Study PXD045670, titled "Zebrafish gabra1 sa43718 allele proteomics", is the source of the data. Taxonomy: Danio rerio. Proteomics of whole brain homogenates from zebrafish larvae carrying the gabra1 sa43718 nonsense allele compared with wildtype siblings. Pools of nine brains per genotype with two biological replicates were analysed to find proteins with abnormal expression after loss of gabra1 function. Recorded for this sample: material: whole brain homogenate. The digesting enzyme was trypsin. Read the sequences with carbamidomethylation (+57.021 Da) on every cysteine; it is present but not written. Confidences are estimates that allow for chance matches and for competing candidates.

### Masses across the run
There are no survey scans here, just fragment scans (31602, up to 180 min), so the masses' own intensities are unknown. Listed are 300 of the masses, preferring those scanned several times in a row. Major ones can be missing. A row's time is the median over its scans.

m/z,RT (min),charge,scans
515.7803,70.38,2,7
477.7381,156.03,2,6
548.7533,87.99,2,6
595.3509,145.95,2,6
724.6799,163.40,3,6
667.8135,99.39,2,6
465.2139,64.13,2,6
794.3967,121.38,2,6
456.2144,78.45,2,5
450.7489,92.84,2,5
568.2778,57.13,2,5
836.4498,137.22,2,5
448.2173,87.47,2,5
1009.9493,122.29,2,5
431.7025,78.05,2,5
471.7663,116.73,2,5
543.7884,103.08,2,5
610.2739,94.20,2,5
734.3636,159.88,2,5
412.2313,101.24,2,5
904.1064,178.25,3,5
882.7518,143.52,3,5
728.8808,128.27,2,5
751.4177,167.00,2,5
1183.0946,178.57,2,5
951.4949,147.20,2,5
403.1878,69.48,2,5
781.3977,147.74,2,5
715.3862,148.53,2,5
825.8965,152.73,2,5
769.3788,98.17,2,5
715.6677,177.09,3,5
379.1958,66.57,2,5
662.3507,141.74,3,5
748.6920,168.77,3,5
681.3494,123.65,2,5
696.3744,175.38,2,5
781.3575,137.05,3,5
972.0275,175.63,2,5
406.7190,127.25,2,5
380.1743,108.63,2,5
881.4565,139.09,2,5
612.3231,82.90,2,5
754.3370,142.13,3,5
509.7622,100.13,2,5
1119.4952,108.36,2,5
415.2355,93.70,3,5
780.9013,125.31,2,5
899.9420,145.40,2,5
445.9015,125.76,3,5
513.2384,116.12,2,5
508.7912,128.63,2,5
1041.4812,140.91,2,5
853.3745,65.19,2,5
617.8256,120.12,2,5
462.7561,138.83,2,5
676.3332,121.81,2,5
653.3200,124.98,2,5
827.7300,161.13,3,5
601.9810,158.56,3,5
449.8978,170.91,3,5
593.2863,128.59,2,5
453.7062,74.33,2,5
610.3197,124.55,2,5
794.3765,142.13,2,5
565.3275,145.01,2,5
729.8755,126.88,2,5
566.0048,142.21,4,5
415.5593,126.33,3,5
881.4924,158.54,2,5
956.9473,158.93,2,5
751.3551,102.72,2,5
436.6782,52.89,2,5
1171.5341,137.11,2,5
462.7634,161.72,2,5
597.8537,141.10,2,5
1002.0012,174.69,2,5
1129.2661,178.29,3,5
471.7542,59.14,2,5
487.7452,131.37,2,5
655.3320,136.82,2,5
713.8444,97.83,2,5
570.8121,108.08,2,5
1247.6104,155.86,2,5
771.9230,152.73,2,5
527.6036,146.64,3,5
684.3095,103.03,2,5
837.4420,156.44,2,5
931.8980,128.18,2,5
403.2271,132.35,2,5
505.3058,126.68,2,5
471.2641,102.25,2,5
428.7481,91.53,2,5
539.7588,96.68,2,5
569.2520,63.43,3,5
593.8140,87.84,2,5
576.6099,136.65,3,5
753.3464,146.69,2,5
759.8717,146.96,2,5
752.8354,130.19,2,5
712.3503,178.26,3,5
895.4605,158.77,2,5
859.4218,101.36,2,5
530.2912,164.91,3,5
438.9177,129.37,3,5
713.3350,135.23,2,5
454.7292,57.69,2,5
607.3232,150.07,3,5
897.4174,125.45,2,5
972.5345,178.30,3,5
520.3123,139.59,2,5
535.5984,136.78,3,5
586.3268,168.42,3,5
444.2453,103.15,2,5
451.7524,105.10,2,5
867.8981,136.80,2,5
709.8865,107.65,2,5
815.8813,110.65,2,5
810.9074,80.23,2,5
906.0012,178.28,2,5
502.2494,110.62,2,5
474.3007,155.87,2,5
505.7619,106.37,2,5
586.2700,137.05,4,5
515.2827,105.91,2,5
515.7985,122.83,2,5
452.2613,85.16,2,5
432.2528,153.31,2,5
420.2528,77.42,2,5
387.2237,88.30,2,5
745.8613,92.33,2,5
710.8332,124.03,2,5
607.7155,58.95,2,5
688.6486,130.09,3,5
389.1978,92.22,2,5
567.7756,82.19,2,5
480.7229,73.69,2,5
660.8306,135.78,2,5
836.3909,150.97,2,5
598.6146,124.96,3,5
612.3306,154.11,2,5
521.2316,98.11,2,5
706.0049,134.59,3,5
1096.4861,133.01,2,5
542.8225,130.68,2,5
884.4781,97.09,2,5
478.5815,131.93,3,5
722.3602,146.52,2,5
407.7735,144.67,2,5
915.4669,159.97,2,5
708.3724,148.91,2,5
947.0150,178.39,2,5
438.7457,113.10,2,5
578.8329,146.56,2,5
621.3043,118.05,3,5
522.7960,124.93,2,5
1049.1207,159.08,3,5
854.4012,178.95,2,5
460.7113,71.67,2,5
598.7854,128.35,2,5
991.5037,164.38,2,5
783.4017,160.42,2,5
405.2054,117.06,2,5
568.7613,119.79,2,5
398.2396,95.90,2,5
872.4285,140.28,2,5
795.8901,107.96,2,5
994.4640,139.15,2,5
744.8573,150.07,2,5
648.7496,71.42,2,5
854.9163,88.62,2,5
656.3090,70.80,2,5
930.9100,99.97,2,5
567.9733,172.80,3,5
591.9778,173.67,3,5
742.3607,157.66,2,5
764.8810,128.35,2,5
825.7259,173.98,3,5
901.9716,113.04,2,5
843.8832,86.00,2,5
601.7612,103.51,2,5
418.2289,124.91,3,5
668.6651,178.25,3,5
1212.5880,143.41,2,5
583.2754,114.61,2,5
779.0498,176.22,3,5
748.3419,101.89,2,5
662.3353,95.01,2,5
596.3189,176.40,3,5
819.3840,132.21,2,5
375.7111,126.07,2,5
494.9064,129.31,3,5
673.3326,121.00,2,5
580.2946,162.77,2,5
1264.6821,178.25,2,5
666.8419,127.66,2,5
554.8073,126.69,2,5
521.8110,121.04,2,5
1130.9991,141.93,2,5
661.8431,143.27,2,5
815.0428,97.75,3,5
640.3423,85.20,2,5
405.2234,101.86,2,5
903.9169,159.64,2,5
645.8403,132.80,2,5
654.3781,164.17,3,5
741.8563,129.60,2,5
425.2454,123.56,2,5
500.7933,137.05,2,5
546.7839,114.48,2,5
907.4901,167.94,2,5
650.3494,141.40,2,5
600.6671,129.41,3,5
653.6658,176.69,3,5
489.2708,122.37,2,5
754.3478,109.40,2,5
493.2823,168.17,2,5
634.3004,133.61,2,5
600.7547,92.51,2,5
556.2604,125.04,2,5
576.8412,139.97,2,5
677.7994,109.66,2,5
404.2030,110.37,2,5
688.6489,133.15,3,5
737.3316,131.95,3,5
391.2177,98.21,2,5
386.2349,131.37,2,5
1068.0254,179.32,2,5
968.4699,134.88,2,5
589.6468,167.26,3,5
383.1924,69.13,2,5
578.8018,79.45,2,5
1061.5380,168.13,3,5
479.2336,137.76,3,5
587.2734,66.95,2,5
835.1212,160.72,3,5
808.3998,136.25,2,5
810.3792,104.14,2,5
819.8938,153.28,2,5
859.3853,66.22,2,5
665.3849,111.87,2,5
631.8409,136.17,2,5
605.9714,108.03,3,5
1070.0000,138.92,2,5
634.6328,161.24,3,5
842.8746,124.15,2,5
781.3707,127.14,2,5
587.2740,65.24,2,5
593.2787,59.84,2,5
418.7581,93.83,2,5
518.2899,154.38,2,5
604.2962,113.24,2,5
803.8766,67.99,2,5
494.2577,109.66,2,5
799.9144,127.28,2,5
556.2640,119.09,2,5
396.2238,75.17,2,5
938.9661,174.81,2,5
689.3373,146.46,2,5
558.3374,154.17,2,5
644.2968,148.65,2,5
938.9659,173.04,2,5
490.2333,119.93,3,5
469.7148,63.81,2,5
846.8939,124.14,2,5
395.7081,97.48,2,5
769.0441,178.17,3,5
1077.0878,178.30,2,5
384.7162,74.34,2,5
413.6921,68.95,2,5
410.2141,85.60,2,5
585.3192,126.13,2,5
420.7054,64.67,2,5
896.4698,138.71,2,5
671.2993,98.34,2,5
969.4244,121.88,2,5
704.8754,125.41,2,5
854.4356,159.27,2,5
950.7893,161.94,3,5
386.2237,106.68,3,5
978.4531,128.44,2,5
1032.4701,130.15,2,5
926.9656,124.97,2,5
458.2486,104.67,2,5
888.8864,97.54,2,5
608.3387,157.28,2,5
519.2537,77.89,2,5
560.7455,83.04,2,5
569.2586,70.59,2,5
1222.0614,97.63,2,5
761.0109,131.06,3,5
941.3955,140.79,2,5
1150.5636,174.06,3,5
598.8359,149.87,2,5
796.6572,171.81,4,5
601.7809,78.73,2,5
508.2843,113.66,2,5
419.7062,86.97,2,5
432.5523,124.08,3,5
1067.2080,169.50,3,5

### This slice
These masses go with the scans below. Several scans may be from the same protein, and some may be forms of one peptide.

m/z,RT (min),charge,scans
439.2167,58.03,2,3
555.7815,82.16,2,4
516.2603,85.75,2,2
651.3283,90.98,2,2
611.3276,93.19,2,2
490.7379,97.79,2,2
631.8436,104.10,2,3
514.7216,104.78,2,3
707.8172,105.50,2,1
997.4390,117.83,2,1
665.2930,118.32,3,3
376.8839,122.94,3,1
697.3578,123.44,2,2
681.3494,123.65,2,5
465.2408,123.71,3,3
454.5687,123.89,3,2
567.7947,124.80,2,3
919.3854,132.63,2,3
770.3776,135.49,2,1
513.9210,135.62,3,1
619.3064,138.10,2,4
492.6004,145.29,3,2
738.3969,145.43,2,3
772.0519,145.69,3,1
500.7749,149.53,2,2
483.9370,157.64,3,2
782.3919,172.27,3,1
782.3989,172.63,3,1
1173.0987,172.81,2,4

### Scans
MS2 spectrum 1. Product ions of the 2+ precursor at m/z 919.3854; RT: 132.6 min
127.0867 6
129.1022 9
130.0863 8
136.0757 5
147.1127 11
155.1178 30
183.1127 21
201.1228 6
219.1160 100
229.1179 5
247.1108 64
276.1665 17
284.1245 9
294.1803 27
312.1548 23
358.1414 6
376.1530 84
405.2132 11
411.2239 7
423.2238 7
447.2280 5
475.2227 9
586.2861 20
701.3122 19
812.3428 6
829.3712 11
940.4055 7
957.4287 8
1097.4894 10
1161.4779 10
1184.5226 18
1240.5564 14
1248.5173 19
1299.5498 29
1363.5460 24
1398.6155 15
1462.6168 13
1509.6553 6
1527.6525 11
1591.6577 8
Rank 1: M(+15.99)VEVDSGM(+15.99)QQDYEFK
Est. probability: 0.99
Ion assignments:
129.1022 y1-H2O
130.0863 y1-NH3
136.0757 Y immonium
147.1127 y1
183.1127 b2-CH4SO
201.1228 internal VE-CO
219.1160 a2
229.1179 internal VE
247.1108 b2
294.1803 y2
312.1548 b3-CH4SO
358.1414 b3-H2O
376.1530 b3
405.2132 y3-H2O
411.2239 b4-CH4SO
423.2238 y3
447.2280 a4
475.2227 b4
586.2861 y4
701.3122 y5
812.3428 y6-NH3
829.3712 y6
940.4055 y7-NH3
957.4287 y7
1097.4894 y9-CH4SO
1161.4779 y9
1184.5226 y10-CH4SO
1248.5173 y10
1299.5498 y11-CH4SO
1363.5460 y11
1398.6155 y12-CH4SO
1462.6168 y12
1527.6525 y13-CH4SO
1591.6577 y13

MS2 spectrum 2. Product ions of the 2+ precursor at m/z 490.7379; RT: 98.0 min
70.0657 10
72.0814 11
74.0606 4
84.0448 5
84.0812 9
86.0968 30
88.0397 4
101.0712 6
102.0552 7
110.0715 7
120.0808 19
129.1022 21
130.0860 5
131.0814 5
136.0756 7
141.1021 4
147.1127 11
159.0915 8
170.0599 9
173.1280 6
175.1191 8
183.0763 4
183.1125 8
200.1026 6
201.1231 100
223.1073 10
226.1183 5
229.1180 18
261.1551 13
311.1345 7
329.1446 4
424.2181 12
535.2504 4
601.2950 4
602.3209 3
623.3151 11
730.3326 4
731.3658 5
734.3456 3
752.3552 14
Rank 1: DLEAQYNK
Est. probability: 0.99
Ion assignments:
84.0448 E-H2O immonium
84.0812 K-NH3 immonium
86.0968 L/I immonium
88.0397 a1
101.0712 Q immonium
102.0552 E immonium
129.1022 y1-H2O
130.0860 y1-NH3
136.0756 Y immonium
147.1127 y1
200.1026 internal AQ
201.1231 a2
229.1180 b2
261.1551 y2
311.1345 internal EAQ-H2O
329.1446 internal EAQ
424.2181 y3
535.2504 y4-NH3
623.3151 y5
734.3456 y6-H2O
752.3552 y6

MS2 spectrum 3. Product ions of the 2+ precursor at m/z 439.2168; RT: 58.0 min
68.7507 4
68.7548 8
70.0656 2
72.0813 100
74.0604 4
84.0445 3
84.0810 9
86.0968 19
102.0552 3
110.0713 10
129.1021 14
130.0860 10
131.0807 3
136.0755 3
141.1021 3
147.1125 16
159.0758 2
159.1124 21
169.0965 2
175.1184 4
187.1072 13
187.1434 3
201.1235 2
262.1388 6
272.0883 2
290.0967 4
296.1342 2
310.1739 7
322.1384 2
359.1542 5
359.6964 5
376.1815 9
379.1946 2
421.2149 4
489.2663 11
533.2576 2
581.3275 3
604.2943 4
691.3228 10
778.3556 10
Rank 1: VSSDLNDK
Est. probability: 0.99
Ion assignments:
72.0813 V immonium
84.0810 K-NH3 immonium
86.0968 L/I immonium
129.1021 y1-H2O
130.0860 y1-NH3
147.1125 y1
159.1124 a2
169.0965 b2-H2O
187.1072 b2
262.1388 y2
272.0883 internal SSD-H2O
290.0967 internal SSD
359.1542 y3-NH3
376.1815 y3
489.2663 y4
604.2943 y5
691.3228 y6
778.3556 y7

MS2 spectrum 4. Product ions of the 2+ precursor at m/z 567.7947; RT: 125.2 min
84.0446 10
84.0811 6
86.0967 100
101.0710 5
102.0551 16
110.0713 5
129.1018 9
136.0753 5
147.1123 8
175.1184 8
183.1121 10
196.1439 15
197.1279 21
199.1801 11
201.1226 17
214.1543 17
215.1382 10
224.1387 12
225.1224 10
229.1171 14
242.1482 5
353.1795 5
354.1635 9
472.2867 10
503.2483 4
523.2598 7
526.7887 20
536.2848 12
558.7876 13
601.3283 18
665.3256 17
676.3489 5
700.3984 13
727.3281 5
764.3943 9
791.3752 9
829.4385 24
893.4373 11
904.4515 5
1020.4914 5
Rank 1: QLEVETLM(+15.99)R
Est. probability: 0.99
Ion assignments:
84.0446 E-H2O immonium
86.0967 L/I immonium
101.0710 a1
102.0551 E immonium
175.1184 y1
197.1279 internal TL-H2O
201.1226 internal EV-CO
214.1543 a2
215.1382 internal TL
224.1387 b2-H2O
225.1224 b2-NH3
229.1171 internal EV
242.1482 b2
353.1795 b3-H2O
354.1635 b3-NH3
472.2867 y4-CH4SO
536.2848 y4
558.7876 parent-H2O 2+
601.3283 y5-CH4SO
665.3256 y5
700.3984 y6-CH4SO
764.3943 y6
829.4385 y7-CH4SO
893.4373 y7

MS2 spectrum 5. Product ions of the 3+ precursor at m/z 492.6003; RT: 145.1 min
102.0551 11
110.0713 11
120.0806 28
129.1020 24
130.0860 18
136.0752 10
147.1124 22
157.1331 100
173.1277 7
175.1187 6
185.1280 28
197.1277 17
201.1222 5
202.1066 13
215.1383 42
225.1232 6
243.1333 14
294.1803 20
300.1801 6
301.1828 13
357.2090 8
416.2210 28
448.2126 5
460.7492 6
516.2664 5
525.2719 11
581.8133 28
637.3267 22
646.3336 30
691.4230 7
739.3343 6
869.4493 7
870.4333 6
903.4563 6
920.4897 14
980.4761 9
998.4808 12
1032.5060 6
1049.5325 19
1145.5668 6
Rank 1: ALELENDRLQFK
Est. probability: 0.99
Ion assignments:
102.0551 E immonium
120.0806 F immonium
129.1020 y1-H2O
130.0860 y1-NH3
147.1124 y1
157.1331 a2
185.1280 b2
215.1383 internal LE-CO
225.1232 internal LE-H2O
243.1333 internal LE
294.1803 y2
460.7492 y7 2+
516.2664 y8-H2O 2+
525.2719 y8 2+
581.8133 y9 2+
637.3267 y10-H2O 2+
646.3336 y10 2+
691.4230 y5
920.4897 y7
1032.5060 y8-NH3
1049.5325 y8

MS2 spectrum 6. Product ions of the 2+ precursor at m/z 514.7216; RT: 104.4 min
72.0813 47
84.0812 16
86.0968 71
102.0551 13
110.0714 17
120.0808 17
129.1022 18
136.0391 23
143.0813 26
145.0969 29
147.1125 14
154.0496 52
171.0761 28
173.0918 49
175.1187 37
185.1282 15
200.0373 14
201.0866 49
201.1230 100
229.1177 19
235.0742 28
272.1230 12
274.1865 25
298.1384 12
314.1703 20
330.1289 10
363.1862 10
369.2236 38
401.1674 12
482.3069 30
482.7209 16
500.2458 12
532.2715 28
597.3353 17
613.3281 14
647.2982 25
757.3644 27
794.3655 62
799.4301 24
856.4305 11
Rank 1: SM(+15.99)FDEEVR
Est. probability: 0.99
Ion assignments:
72.0813 V immonium
102.0551 E immonium
120.0808 F immonium
171.0761 b2-CH4SO
175.1187 y1
235.0742 b2
274.1865 y2
482.7209 parent-CH4SO 2+
532.2715 y4
647.2982 y5
794.3655 y6

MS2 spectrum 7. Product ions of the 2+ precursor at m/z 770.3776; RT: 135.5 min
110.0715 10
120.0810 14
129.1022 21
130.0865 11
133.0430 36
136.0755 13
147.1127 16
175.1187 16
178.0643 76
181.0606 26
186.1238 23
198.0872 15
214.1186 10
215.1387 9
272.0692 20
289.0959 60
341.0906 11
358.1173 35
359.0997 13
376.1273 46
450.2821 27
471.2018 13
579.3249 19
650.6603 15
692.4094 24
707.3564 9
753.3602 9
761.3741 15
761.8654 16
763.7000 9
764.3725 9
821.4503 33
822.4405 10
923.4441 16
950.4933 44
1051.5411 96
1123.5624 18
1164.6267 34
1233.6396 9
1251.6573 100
Rank 1: CQSLTEELEFRK
Est. probability: 0.99
Ion assignments:
120.0810 F immonium
129.1022 y1-H2O
130.0865 y1-NH3
133.0430 a1
147.1127 y1
215.1387 internal LT
272.0692 b2-NH3
289.0959 b2
358.1173 b3-H2O
359.0997 b3-NH3
376.1273 b3
450.2821 y3
471.2018 b4-H2O
579.3249 y4
692.4094 y5
761.3741 parent-H2O 2+
761.8654 parent-NH3 2+
821.4503 y6
950.4933 y7
1051.5411 y8
1164.6267 y9
1233.6396 y10-H2O
1251.6573 y10

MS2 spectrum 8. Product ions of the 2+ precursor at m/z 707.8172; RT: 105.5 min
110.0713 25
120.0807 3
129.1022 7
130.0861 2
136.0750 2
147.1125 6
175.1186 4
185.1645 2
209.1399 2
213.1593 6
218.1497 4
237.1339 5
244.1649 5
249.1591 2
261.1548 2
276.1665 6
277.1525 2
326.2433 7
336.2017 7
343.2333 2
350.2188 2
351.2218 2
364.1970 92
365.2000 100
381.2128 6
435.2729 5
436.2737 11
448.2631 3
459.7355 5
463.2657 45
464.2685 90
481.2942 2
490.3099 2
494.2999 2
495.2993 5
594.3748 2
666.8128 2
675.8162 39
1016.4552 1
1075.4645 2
Rank 1: SM(+15.99)FDEEVRETR
Est. probability: 0.90
Ion assignments:
120.0807 F immonium
175.1186 y1
276.1665 y2
459.7355 y7 2+
675.8162 parent-CH4SO 2+
1016.4552 y8-NH3
1075.4645 b9-CH4SO

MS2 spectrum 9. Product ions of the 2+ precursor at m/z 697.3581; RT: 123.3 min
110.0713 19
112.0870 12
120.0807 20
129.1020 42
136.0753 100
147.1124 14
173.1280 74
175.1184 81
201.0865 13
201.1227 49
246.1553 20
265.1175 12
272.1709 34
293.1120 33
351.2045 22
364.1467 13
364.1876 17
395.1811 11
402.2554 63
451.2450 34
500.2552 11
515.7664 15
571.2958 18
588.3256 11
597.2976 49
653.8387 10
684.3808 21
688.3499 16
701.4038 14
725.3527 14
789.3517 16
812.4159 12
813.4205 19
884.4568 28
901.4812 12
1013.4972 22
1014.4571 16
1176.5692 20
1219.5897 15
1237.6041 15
Rank 1: SLYEAELADARR
Est. probability: 0.99
Ion assignments:
112.0870 R-NH3 immonium
136.0753 Y immonium
173.1280 a2
175.1184 y1
201.0865 internal EA
201.1227 b2
265.1175 internal YE-CO
293.1120 internal YE
351.2045 y6 2+
364.1467 internal YEA
364.1876 b3
402.2554 y3
451.2450 y8 2+
500.2552 y4-NH3
515.7664 y9 2+
571.2958 y5-NH3
588.3256 y5
597.2976 y10 2+
653.8387 y11 2+
684.3808 y6-NH3
688.3499 parent-H2O 2+
701.4038 y6
813.4205 y7-NH3
884.4568 y8-NH3
901.4812 y8
1013.4972 y9-NH3
1176.5692 y10-NH3
1219.5897 b11

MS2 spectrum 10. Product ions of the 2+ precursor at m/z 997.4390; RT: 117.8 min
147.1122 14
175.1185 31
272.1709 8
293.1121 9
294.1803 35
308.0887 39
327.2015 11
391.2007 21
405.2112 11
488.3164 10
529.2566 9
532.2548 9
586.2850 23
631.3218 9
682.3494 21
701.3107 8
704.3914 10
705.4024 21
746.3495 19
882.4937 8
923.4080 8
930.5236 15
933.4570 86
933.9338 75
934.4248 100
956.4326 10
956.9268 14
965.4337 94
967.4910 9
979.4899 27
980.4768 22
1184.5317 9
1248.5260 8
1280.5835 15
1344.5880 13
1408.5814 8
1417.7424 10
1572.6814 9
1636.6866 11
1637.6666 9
Against scan 1, the neutral mass is about 156.11 Da heavier. Shared peaks include scan 1's y1, y2, y4, y5 and y10. Shifted by that mass: scan 1's b3 to 532.2548 (b4 here), b4 to 631.3218 (b5 here).
Rank 1: RM(+15.99)VEVDSGM(+15.99)QQDYEFK
Est. probability: 0.90
Ion assignments:
147.1122 y1
294.1803 y2
405.2112 y3-H2O
532.2548 b4
586.2850 y4
631.3218 b5
682.3494 b6-CH4SO
701.3107 y5
746.3495 b6
965.4337 parent-CH4SO 2+
1248.5260 y10
1344.5880 b12-CH4SO
1408.5814 b12
1636.6866 b14-CH4SO

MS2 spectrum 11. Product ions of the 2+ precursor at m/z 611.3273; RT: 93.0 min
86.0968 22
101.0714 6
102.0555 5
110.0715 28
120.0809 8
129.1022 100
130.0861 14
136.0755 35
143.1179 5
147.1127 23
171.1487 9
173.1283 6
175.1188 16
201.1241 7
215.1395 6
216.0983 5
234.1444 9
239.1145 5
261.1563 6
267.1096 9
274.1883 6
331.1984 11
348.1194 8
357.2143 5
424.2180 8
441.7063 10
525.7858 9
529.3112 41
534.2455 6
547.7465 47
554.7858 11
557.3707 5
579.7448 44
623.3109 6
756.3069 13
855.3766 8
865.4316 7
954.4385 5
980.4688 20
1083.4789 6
Relative to scan 2, this peptide measures about 241.18 Da heavier. The peaks in common include that scan's y1, y2, y3 and y5.
Rank 1: IKDLEAQYNK
Est. probability: 0.99
Ion assignments:
86.0968 L/I immonium
101.0714 Q immonium
102.0555 E immonium
129.1022 y1-H2O
130.0861 y1-NH3
136.0755 Y immonium
147.1127 y1
261.1563 y2
357.2143 b3
424.2180 y3
554.7858 y9 2+
623.3109 y5
865.4316 y7
980.4688 y8

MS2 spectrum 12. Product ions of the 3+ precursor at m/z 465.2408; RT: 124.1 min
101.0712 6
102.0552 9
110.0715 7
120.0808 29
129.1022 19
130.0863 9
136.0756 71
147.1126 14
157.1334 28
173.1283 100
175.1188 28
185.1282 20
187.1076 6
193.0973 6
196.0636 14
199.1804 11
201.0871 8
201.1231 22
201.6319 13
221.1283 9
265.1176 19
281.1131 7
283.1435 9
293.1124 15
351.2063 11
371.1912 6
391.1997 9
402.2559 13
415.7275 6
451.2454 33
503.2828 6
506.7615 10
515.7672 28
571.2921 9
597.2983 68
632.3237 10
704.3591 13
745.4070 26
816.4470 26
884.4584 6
Same neutral mass as scan 9, in a different charge state. The peaks in common include that scan's b2, y1, y3, y6 2+, y8 2+, y9 2+ and y10 2+.
Rank 1: SLYEAELADARR
Est. probability: 0.99
Ion assignments:
102.0552 E immonium
136.0756 Y immonium
157.1334 internal LA-CO
173.1283 a2
175.1188 y1
185.1282 internal LA
201.0871 internal EA
201.1231 b2
201.6319 y3 2+
265.1176 internal YE-CO
293.1124 internal YE
351.2063 y6 2+
371.1912 internal LADA
402.2559 y3
415.7275 y7 2+
451.2454 y8 2+
506.7615 y9-H2O 2+
515.7672 y9 2+
571.2921 y5-NH3
597.2983 y10 2+
884.4584 y8-NH3

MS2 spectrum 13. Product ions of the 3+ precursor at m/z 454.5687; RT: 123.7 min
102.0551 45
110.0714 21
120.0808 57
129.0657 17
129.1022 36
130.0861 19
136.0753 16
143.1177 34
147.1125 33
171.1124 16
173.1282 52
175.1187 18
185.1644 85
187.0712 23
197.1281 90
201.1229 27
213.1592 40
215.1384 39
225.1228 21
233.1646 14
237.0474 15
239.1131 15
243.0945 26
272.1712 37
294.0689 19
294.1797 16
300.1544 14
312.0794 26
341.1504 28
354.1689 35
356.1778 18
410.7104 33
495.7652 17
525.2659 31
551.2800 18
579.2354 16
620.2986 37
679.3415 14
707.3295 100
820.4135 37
Rank 1: ELEGLLSSDRDK
Est. probability: 0.90
Ion assignments:
102.0551 a1
129.1022 y1-H2O
130.0861 y1-NH3
147.1125 y1
215.1384 a2
225.1228 b2-H2O
300.1544 internal LEG
354.1689 y6 2+
410.7104 y7 2+
495.7652 y9 2+
551.2800 y10-H2O 2+
620.2986 y5
707.3295 y6
820.4135 y7

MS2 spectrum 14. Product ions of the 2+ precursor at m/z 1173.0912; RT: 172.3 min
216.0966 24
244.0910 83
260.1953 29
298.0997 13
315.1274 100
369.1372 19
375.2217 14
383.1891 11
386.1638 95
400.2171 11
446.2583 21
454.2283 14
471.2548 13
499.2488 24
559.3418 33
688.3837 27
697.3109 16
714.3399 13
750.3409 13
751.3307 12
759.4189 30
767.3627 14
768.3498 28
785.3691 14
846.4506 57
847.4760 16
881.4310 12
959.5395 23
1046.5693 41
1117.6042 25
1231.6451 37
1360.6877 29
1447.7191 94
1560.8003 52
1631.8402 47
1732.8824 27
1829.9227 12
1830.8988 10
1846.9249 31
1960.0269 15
Rank 1: NEAALNTALSENASLSAELADLK
Est. probability: 0.99
Ion assignments:
216.0966 a2
244.0910 b2
260.1953 y2
298.0997 b3-NH3
315.1274 b3
369.1372 b4-NH3
375.2217 y3
386.1638 b4
400.2171 internal ALNT
446.2583 y4
471.2548 a5
499.2488 b5
559.3418 y5
688.3837 y6
697.3109 b7-NH3
714.3399 b7
759.4189 y7
767.3627 b8-H2O
768.3498 b8-NH3
785.3691 b8
846.4506 y8
881.4310 b9-NH3
959.5395 y9
1046.5693 y10
1117.6042 y11
1231.6451 y12
1360.6877 y13
1447.7191 y14
1560.8003 y15
1631.8402 y16
1732.8824 y17
1846.9249 y18
1960.0269 y19

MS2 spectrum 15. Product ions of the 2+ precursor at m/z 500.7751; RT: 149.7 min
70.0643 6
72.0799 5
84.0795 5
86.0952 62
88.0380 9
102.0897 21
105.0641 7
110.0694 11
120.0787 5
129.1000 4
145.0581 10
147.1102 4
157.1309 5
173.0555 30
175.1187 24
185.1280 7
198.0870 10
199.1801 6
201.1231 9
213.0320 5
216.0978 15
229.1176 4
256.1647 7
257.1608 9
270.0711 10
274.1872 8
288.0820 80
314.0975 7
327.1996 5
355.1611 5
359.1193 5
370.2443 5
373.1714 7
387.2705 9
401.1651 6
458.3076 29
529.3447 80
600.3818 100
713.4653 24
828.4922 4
Rank 1: DGDLAAALVR
Est. probability: 0.99
Ion assignments:
72.0799 V immonium
86.0952 L/I immonium
88.0380 a1
145.0581 a2
173.0555 b2
175.1187 y1
185.1280 internal LA
201.1231 internal DL-CO
229.1176 internal DL
256.1647 internal LAA
257.1608 y2-NH3
270.0711 b3-H2O
274.1872 y2
288.0820 b3
327.1996 internal LAAA
370.2443 y3-NH3
373.1714 a4
387.2705 y3
401.1651 b4
458.3076 y4
529.3447 y5
600.3818 y6
713.4653 y7
828.4922 y8

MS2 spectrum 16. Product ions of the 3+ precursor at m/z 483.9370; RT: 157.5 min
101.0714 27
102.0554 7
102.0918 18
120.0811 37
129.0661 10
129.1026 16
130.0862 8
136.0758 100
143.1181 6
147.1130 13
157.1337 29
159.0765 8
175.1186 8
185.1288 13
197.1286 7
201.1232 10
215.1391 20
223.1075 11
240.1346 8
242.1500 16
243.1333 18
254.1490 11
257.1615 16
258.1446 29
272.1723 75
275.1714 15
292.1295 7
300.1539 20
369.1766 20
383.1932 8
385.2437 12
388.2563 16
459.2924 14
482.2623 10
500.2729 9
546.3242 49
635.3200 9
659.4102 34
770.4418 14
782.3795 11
Rank 1: IEGLSYQLSALQK
Est. probability: 0.99
Ion assignments:
101.0714 Q immonium
102.0554 E immonium
129.1026 y1-H2O
130.0862 y1-NH3
136.0758 Y immonium
147.1130 y1
157.1337 internal AL-CO
159.0765 internal SA
185.1288 internal AL
201.1232 internal LS
215.1391 a2
242.1500 internal QL
243.1333 b2
257.1615 y2-H2O
258.1446 y2-NH3
275.1714 y2
292.1295 internal YQ
300.1539 b3
385.2437 internal LSAL
388.2563 y3
459.2924 y4
482.2623 b5-H2O
500.2729 b5
546.3242 y5
659.4102 y6
770.4418 y7-NH3

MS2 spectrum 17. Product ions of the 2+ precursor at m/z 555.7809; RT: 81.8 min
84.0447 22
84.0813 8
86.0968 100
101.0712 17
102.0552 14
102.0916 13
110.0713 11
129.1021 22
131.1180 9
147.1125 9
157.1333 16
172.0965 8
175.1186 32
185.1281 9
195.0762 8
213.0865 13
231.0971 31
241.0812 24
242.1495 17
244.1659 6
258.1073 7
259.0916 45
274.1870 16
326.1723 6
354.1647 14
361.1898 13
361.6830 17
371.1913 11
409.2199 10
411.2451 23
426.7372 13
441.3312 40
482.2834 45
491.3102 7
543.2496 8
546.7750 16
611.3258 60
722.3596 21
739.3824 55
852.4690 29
Rank 1: EELQEAHVR
Est. probability: 0.99
Ion assignments:
84.0447 E-H2O immonium
86.0968 L/I immonium
101.0712 Q immonium
102.0552 a1
110.0713 H immonium
175.1186 y1
231.0971 a2
241.0812 b2-H2O
242.1495 internal LQ
258.1073 internal QE
259.0916 b2
274.1870 y2
354.1647 b3-H2O
361.1898 y6-H2O 2+
361.6830 y6-NH3 2+
371.1913 internal ELQ
411.2451 y3
426.7372 y7 2+
482.2834 y4
546.7750 parent-H2O 2+
611.3258 y5
722.3596 y6-NH3
739.3824 y6
852.4690 y7

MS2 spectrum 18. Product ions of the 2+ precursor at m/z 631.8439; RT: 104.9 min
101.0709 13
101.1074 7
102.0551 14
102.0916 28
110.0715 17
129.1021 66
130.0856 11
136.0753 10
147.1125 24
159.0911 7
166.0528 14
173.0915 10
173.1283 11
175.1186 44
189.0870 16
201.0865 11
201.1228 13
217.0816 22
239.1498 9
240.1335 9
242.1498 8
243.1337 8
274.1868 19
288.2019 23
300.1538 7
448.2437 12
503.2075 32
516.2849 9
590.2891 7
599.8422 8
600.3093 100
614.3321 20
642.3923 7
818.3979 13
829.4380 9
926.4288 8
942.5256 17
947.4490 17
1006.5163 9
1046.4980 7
Rank 1: KQLEVETLM(+15.99)R
Est. probability: 0.60
Next best: another sequence or form (prob. 0.40)
Ion assignments:
101.0709 Q immonium
101.1074 a1
102.0551 E immonium
175.1186 y1
239.1498 b2-H2O
240.1335 b2-NH3
599.8422 parent-CH4SO 2+
829.4380 y7-CH4SO
942.5256 y8-CH4SO
1006.5163 y8

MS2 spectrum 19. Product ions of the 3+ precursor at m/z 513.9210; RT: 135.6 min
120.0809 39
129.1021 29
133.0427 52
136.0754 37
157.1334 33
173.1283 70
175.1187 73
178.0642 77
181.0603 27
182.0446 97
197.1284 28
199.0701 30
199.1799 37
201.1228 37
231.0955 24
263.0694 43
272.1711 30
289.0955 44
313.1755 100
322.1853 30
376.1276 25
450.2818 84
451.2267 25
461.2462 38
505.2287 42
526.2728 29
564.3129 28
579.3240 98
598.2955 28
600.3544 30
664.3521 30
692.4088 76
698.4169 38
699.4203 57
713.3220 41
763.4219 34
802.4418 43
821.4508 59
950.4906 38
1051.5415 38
The same neutral mass as scan 7, in a different charge state and at about the same time. The peaks in common include that scan's b2, b3, y3, y4, y5, y6, y7 and y8.
Rank 1: CQSLTEELEFRK
Est. probability: 0.99
Ion assignments:
120.0809 F immonium
129.1021 y1-H2O
133.0427 a1
289.0955 b2
376.1276 b3
450.2818 y3
526.2728 y8 2+
579.3240 y4
692.4088 y5
821.4508 y6
950.4906 y7
1051.5415 y8

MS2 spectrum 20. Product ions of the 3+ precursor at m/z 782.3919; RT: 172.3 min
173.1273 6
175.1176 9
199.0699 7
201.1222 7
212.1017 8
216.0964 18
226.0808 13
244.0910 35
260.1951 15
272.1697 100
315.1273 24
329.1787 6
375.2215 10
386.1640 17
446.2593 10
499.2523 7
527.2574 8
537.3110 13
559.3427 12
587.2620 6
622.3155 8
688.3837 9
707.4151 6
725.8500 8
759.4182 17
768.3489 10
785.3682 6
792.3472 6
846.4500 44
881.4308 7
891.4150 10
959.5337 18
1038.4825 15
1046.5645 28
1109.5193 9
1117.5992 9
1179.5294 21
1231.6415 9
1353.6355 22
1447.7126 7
The same neutral mass as scan 14, in a different charge state and at about the same time. The peaks in common include that scan's y6, y7, y8, y9, y10, y11, y12 and y14.
Rank 1: NEAALNTALSENASLSAELADLK
Est. probability: 0.90
Ion assignments:
173.1273 internal LS-CO
201.1222 internal LS
216.0964 a2
226.0808 b2-H2O
244.0910 b2
260.1951 y2
315.1273 b3
329.1787 internal LNT
375.2215 y3
386.1640 b4
446.2593 y4
499.2523 b5
559.3427 y5
688.3837 y6
759.4182 y7
768.3489 b8-NH3
785.3682 b8
846.4500 y8
881.4308 b9-NH3
959.5337 y9
1046.5645 y10
1117.5992 y11
1231.6415 y12
1447.7126 y14

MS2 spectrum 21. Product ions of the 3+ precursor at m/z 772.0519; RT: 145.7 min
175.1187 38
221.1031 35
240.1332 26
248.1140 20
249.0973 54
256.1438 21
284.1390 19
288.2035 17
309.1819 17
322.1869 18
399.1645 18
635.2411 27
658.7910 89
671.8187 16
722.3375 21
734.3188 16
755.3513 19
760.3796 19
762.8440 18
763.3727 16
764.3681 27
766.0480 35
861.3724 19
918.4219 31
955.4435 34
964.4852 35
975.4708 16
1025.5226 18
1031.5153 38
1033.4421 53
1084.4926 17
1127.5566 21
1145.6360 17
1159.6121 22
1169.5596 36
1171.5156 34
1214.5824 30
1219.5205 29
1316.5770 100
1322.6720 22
Rank 1: QHEEQVQIYKEELQHTFK
Est. probability: 0.60
Next best: another sequence or form (prob. 0.40)
Ion assignments:
248.1140 b2-H2O
249.0973 b2-NH3
635.2411 b5-NH3
734.3188 b6-NH3
762.8440 b12-NH3 2+
766.0480 parent-H2O 3+
861.3724 b7-H2O
975.4708 b8-NH3
1031.5153 y8
1159.6121 y9
1322.6720 y10
Looks chimeric with: VKPWDYSFDTASK, charge 2, m/z 772.38; its peaks: y8 918.4219, y9 1033.4421, y10 1219.5205, y11 1316.5770

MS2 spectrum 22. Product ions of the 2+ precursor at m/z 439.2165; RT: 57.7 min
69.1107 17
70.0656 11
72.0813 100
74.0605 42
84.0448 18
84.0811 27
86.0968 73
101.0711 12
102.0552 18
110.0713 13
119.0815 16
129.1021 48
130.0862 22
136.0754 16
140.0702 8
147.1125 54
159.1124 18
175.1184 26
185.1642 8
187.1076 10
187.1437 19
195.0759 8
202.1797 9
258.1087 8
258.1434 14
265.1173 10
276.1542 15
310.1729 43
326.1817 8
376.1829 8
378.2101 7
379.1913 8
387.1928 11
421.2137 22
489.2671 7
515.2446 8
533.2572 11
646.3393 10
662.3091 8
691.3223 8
Same precursor as scan 3 and at about the same time. The peaks in common include that scan's b2, y1, y3, y4 and y6.
Rank 1: VSSDLNDK
Est. probability: 0.99
Ion assignments:
72.0813 V immonium
84.0811 K-NH3 immonium
86.0968 L/I immonium
129.1021 y1-H2O
130.0862 y1-NH3
147.1125 y1
159.1124 a2
187.1076 b2
376.1829 y3
489.2671 y4
691.3223 y6

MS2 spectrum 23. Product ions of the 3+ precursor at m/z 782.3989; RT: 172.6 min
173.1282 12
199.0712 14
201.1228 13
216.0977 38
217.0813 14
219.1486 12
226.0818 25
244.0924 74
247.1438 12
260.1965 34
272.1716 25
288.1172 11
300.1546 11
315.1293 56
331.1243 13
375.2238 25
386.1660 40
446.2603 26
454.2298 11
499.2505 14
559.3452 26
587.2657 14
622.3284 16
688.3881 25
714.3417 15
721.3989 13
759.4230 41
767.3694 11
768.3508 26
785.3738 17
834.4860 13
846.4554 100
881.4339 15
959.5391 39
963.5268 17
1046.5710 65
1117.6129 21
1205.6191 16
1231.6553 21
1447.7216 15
Same neutral mass as scan 14, at another charge and at about the same time. Shared peaks include scan 14's y6, y7, y8, y9, y10, y11, y12 and y14.
Rank 1: NEAALNTALSENASLSAELADLK
Est. probability: 0.99
Ion assignments:
173.1282 internal LS-CO
199.0712 internal SE-H2O
201.1228 internal LS
216.0977 a2
217.0813 internal SE
226.0818 b2-H2O
244.0924 b2
260.1965 y2
288.1172 internal SAE
300.1546 internal LAD
315.1293 b3
331.1243 internal SEN
375.2238 y3
386.1660 b4
446.2603 y4
499.2505 b5
559.3452 y5
688.3881 y6
714.3417 b7
759.4230 y7
767.3694 b8-H2O
768.3508 b8-NH3
785.3738 b8
846.4554 y8
881.4339 b9-NH3
959.5391 y9
1046.5710 y10
1117.6129 y11
1231.6553 y12
1447.7216 y14

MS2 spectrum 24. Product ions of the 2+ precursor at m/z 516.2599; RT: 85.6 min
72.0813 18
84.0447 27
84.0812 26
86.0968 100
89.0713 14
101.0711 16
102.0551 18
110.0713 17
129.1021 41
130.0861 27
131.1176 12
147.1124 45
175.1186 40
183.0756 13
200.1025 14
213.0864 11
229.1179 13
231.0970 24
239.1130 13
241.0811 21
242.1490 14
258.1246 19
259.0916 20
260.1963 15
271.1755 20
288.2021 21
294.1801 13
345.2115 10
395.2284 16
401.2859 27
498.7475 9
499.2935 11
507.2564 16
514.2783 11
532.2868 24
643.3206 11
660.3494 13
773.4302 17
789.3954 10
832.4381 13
Rank 1: EELQHTFK
Est. probability: 0.99
Ion assignments:
84.0447 E-H2O immonium
84.0812 K-NH3 immonium
86.0968 L/I immonium
101.0711 Q immonium
102.0551 a1
110.0713 H immonium
129.1021 y1-H2O
130.0861 y1-NH3
147.1124 y1
231.0970 a2
239.1130 internal HT
241.0811 b2-H2O
242.1490 internal LQ
259.0916 b2
294.1801 y2
395.2284 y3
507.2564 parent-H2O 2+
514.2783 y4-H2O
532.2868 y4
643.3206 y5-NH3
660.3494 y5
773.4302 y6

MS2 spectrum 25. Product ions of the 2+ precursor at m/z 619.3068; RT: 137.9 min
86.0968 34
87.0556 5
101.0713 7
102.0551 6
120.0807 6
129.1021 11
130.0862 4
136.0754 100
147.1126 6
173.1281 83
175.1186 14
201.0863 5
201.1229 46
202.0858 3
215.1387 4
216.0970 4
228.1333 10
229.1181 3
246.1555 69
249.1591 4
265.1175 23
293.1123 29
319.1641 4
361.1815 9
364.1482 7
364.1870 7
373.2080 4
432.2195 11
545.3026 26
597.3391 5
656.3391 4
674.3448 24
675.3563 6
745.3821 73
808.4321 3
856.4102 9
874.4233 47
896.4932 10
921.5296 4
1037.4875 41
Relative to scan 12, the neutral mass is about 156.10 Da lighter. Shared peaks include that scan's b2 and y1. Shifted by that mass: that scan's y3 to 246.1555 (y2 here).
Rank 1: SLYEAELADAR
Est. probability: 0.99
Ion assignments:
86.0968 L/I immonium
102.0551 E immonium
136.0754 Y immonium
173.1281 a2
175.1186 y1
201.0863 internal EA
201.1229 b2
246.1555 y2
265.1175 internal YE-CO
293.1123 internal YE
361.1815 y3
364.1482 internal YEA
364.1870 b3
432.2195 y4
545.3026 y5
656.3391 y6-H2O
674.3448 y6
745.3821 y7
856.4102 y8-H2O
874.4233 y8
1037.4875 y9

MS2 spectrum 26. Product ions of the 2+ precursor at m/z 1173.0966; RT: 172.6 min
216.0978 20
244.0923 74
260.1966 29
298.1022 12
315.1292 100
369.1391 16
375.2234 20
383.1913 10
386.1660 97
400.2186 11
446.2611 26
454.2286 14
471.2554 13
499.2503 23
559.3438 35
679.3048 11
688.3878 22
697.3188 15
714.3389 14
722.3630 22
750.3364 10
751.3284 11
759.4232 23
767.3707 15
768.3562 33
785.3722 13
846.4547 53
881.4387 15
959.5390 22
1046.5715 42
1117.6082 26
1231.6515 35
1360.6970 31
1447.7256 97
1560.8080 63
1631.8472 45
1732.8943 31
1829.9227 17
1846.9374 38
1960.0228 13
The same neutral mass as scan 23, in a different charge state and at about the same time. Recurring here: that scan's y6, y7, y8, y9, y10, y11, y12 and y14.
Rank 1: NEAALNTALSENASLSAELADLK
Est. probability: 0.99
Ion assignments:
216.0978 a2
244.0923 b2
260.1966 y2
298.1022 b3-NH3
315.1292 b3
369.1391 b4-NH3
375.2234 y3
386.1660 b4
400.2186 internal ALNT
446.2611 y4
471.2554 a5
499.2503 b5
559.3438 y5
688.3878 y6
697.3188 b7-NH3
714.3389 b7
759.4232 y7
767.3707 b8-H2O
768.3562 b8-NH3
785.3722 b8
846.4547 y8
881.4387 b9-NH3
959.5390 y9
1046.5715 y10
1117.6082 y11
1231.6515 y12
1360.6970 y13
1447.7256 y14
1560.8080 y15
1631.8472 y16
1732.8943 y17
1829.9227 y18-NH3
1846.9374 y18
1960.0228 y19

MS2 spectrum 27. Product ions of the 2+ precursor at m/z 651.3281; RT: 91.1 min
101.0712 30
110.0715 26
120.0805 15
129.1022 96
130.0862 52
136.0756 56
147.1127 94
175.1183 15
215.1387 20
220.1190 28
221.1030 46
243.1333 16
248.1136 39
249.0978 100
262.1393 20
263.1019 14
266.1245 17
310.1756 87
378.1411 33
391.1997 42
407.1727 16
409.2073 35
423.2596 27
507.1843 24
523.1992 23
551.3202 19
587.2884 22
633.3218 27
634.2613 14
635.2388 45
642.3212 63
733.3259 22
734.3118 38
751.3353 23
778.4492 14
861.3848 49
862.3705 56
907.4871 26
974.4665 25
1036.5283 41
Rank 1: QHEEQVQIYK
Est. probability: 0.99
Ion assignments:
101.0712 a1
110.0715 H immonium
129.1022 y1-H2O
130.0862 y1-NH3
136.0756 Y immonium
147.1127 y1
248.1136 b2-H2O
249.0978 b2-NH3
266.1245 b2
310.1756 y2
378.1411 b3-NH3
423.2596 y3
507.1843 b4-NH3
551.3202 y4
634.2613 b5-H2O
635.2388 b5-NH3
642.3212 parent-H2O 2+
733.3259 b6-H2O
734.3118 b6-NH3
751.3353 b6
778.4492 y6
861.3848 b7-H2O
862.3705 b7-NH3
907.4871 y7
974.4665 b8-H2O
1036.5283 y8

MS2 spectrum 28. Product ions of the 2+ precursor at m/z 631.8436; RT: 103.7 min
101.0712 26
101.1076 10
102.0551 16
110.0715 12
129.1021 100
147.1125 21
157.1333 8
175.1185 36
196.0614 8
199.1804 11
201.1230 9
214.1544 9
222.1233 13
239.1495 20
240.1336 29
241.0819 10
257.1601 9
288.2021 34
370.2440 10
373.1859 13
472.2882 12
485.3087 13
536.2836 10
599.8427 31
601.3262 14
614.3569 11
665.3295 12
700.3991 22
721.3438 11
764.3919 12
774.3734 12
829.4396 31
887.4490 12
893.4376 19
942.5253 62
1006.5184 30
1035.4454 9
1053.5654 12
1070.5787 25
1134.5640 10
Against scan 4, this peptide measures about 128.10 Da heavier. The peaks in common include scan 4's y1, y4, y5, y6 and y7. Moved by the same mass: scan 4's b2 to 370.2440 (b3 here).
Rank 1: KQLEVETLM(+15.99)R
Est. probability: 0.99
Ion assignments:
101.0712 Q immonium
101.1076 a1
102.0551 E immonium
175.1185 y1
239.1495 b2-H2O
240.1336 b2-NH3
257.1601 b2
370.2440 b3
472.2882 y4-CH4SO
536.2836 y4
599.8427 parent-CH4SO 2+
601.3262 y5-CH4SO
665.3295 y5
700.3991 y6-CH4SO
764.3919 y6
829.4396 y7-CH4SO
893.4376 y7
942.5253 y8-CH4SO
1006.5184 y8
1070.5787 y9-CH4SO

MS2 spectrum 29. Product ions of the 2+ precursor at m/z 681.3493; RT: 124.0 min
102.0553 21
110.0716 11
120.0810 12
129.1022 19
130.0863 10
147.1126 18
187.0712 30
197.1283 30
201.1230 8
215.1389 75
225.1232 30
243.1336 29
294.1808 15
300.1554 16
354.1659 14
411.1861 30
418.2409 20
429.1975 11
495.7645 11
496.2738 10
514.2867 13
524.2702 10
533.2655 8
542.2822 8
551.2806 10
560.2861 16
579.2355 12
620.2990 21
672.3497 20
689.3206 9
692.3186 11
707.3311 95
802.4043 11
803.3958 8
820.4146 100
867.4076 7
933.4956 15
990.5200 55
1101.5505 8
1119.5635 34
Same neutral mass as scan 13, in a different charge state and at about the same time. The peaks in common include scan 13's y1, y5, y6, y6 2+, y7 and y9 2+.
Rank 1: ELEGLLSSDRDK
Est. probability: 0.99
Ion assignments:
102.0553 a1
129.1022 y1-H2O
130.0863 y1-NH3
147.1126 y1
187.0712 internal EG
201.1230 internal LS
215.1389 a2
225.1232 b2-H2O
243.1336 b2
300.1554 internal LEG
354.1659 y6 2+
411.1861 b4-H2O
418.2409 y3
429.1975 b4
495.7645 y9 2+
514.2867 a5
524.2702 b5-H2O
533.2655 y4
542.2822 b5
551.2806 y10-H2O 2+
560.2861 y10 2+
620.2990 y5
672.3497 parent-H2O 2+
689.3206 y6-H2O
707.3311 y6
802.4043 y7-H2O
803.3958 y7-NH3
820.4146 y7
933.4956 y8
990.5200 y9
1101.5505 y10-H2O
1119.5635 y10

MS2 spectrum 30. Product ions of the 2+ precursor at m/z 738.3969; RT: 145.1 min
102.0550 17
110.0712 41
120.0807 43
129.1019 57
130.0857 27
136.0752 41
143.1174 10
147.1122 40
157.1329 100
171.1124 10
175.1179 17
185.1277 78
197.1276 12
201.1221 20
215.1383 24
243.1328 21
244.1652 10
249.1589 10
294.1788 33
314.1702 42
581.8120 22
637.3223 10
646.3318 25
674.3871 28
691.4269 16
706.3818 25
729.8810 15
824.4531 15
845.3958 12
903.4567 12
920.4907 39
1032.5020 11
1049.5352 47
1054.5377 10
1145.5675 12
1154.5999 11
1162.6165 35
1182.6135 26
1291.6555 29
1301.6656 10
Same neutral mass as scan 5, in a different charge state and at about the same time. Shared peaks include that scan's b2, y1, y2, y5, y7, y8, y9 2+ and y10 2+.
Rank 1: ALELENDRLQFK
Est. probability: 0.99
Ion assignments:
102.0550 E immonium
120.0807 F immonium
129.1019 y1-H2O
130.0857 y1-NH3
147.1122 y1
157.1329 a2
185.1277 b2
215.1383 internal LE-CO
243.1328 internal LE
294.1788 y2
314.1702 b3
581.8120 y9 2+
637.3223 y10-H2O 2+
646.3318 y10 2+
691.4269 y5
729.8810 parent-NH3 2+
903.4567 y7-NH3
920.4907 y7
1032.5020 y8-NH3
1049.5352 y8
1054.5377 b9
1162.6165 y9
1182.6135 b10
1291.6555 y10

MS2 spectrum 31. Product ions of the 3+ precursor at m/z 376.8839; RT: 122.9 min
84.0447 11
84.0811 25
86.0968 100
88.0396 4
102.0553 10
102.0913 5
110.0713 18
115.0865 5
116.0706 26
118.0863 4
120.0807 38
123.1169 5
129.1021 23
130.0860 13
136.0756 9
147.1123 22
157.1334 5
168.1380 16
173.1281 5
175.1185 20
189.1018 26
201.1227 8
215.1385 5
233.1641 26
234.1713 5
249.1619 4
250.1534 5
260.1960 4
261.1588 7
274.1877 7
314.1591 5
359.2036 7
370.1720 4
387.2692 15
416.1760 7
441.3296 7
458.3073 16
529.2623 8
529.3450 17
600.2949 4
Against scan 15, the neutral mass is about 128.09 Da heavier. The peaks in common include scan 15's y1, y2, y3, y4 and y5. Moved by the same mass: scan 15's b3 to 416.1760 (b4 here), b4 to 529.2623 (b5 here).
Rank 1: KDGDLAAALVR
Est. probability: 0.99
Ion assignments:
84.0811 K-NH3 immonium
86.0968 L/I immonium
88.0396 D immonium
175.1185 y1
274.1877 y2
387.2692 y3
416.1760 b4
458.3073 y4
529.2623 b5
529.3450 y5
600.2949 b6

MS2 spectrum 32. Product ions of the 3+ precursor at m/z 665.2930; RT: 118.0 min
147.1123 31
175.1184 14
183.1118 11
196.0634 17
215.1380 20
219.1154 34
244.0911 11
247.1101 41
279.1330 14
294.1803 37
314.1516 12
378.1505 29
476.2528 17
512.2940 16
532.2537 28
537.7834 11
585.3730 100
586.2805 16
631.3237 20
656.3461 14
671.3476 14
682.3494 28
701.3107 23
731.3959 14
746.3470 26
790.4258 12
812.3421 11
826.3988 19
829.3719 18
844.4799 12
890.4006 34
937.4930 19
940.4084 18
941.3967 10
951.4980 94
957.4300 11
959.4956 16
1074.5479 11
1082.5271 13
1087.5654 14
Same neutral mass as scan 10, at another charge and at about the same time. The peaks in common include that scan's b4, b5, b6, y1, y2, y4 and y5.
Rank 1: RM(+15.99)VEVDSGM(+15.99)QQDYEFK
Est. probability: 0.99
Ion assignments:
147.1123 y1
294.1803 y2
532.2537 b4
586.2805 y4
631.3237 b5
682.3494 b6-CH4SO
701.3107 y5
746.3470 b6
812.3421 y6-NH3
826.3988 b8-CH4SO
829.3719 y6
890.4006 b8
940.4084 y7-NH3
957.4300 y7

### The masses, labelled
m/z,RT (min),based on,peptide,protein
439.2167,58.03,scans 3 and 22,VSSDLNDK,lmnb2
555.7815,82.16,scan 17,EELQEAHVR,lmnb2
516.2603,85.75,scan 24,EELQHTFK,lmnb2
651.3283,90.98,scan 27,QHEEQVQIYK,lmnb2
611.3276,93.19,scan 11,IKDLEAQYNK,lmnb2
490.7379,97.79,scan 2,DLEAQYNK,lmnb2
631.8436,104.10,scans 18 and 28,KQLEVETLM(+15.99)R,lmnb2
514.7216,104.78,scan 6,SM(+15.99)FDEEVR,lmnb2
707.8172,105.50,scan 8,SM(+15.99)FDEEVRETR,lmnb2
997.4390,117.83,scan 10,RM(+15.99)VEVDSGM(+15.99)QQDYEFK,lmnb2
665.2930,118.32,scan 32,RM(+15.99)VEVDSGM(+15.99)QQDYEFK,lmnb2
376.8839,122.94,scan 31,KDGDLAAALVR,lmnb2
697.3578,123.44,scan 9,SLYEAELADARR,lmnb2
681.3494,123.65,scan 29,ELEGLLSSDRDK,lmnb2
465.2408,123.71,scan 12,SLYEAELADARR,lmnb2
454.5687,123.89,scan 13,ELEGLLSSDRDK,lmnb2
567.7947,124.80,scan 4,QLEVETLM(+15.99)R,lmnb2
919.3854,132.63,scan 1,M(+15.99)VEVDSGM(+15.99)QQDYEFK,lmnb2
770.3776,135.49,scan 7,CQSLTEELEFRK,lmnb2
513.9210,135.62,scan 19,CQSLTEELEFRK,lmnb2
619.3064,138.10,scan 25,SLYEAELADAR,lmnb2
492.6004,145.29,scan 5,ALELENDRLQFK,lmnb2
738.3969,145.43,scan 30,ALELENDRLQFK,lmnb2
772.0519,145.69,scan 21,QHEEQVQIYKEELQHTFK (uncertain),"lmnb2, if the peptide is right"
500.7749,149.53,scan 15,DGDLAAALVR,lmnb2
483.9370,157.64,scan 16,IEGLSYQLSALQK,lmnb2
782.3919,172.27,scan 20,NEAALNTALSENASLSAELADLK,lmnb2
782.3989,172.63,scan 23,NEAALNTALSENASLSAELADLK,lmnb2
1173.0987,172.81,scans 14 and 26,NEAALNTALSENASLSAELADLK,lmnb2

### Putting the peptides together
- Scans 1, 2, 3, 4, 5, 6, 7, 8, 9, 10, 11, 12, 13, 14, 15, 16, 17, 19, 20, 22, 23, 24, 25, 26, 27, 28, 29, 30, 31 and 32: 21 peptides of Lamin-B2 (lmnb2, B3DFN3). These scans cover residues 46-57, 74-85, 118-161, 176-185, 192-214, 220-235, 246-263, 271-278, 285-306 and 317-328 of its 583 residues. Scans 18 and 21 may belong here too.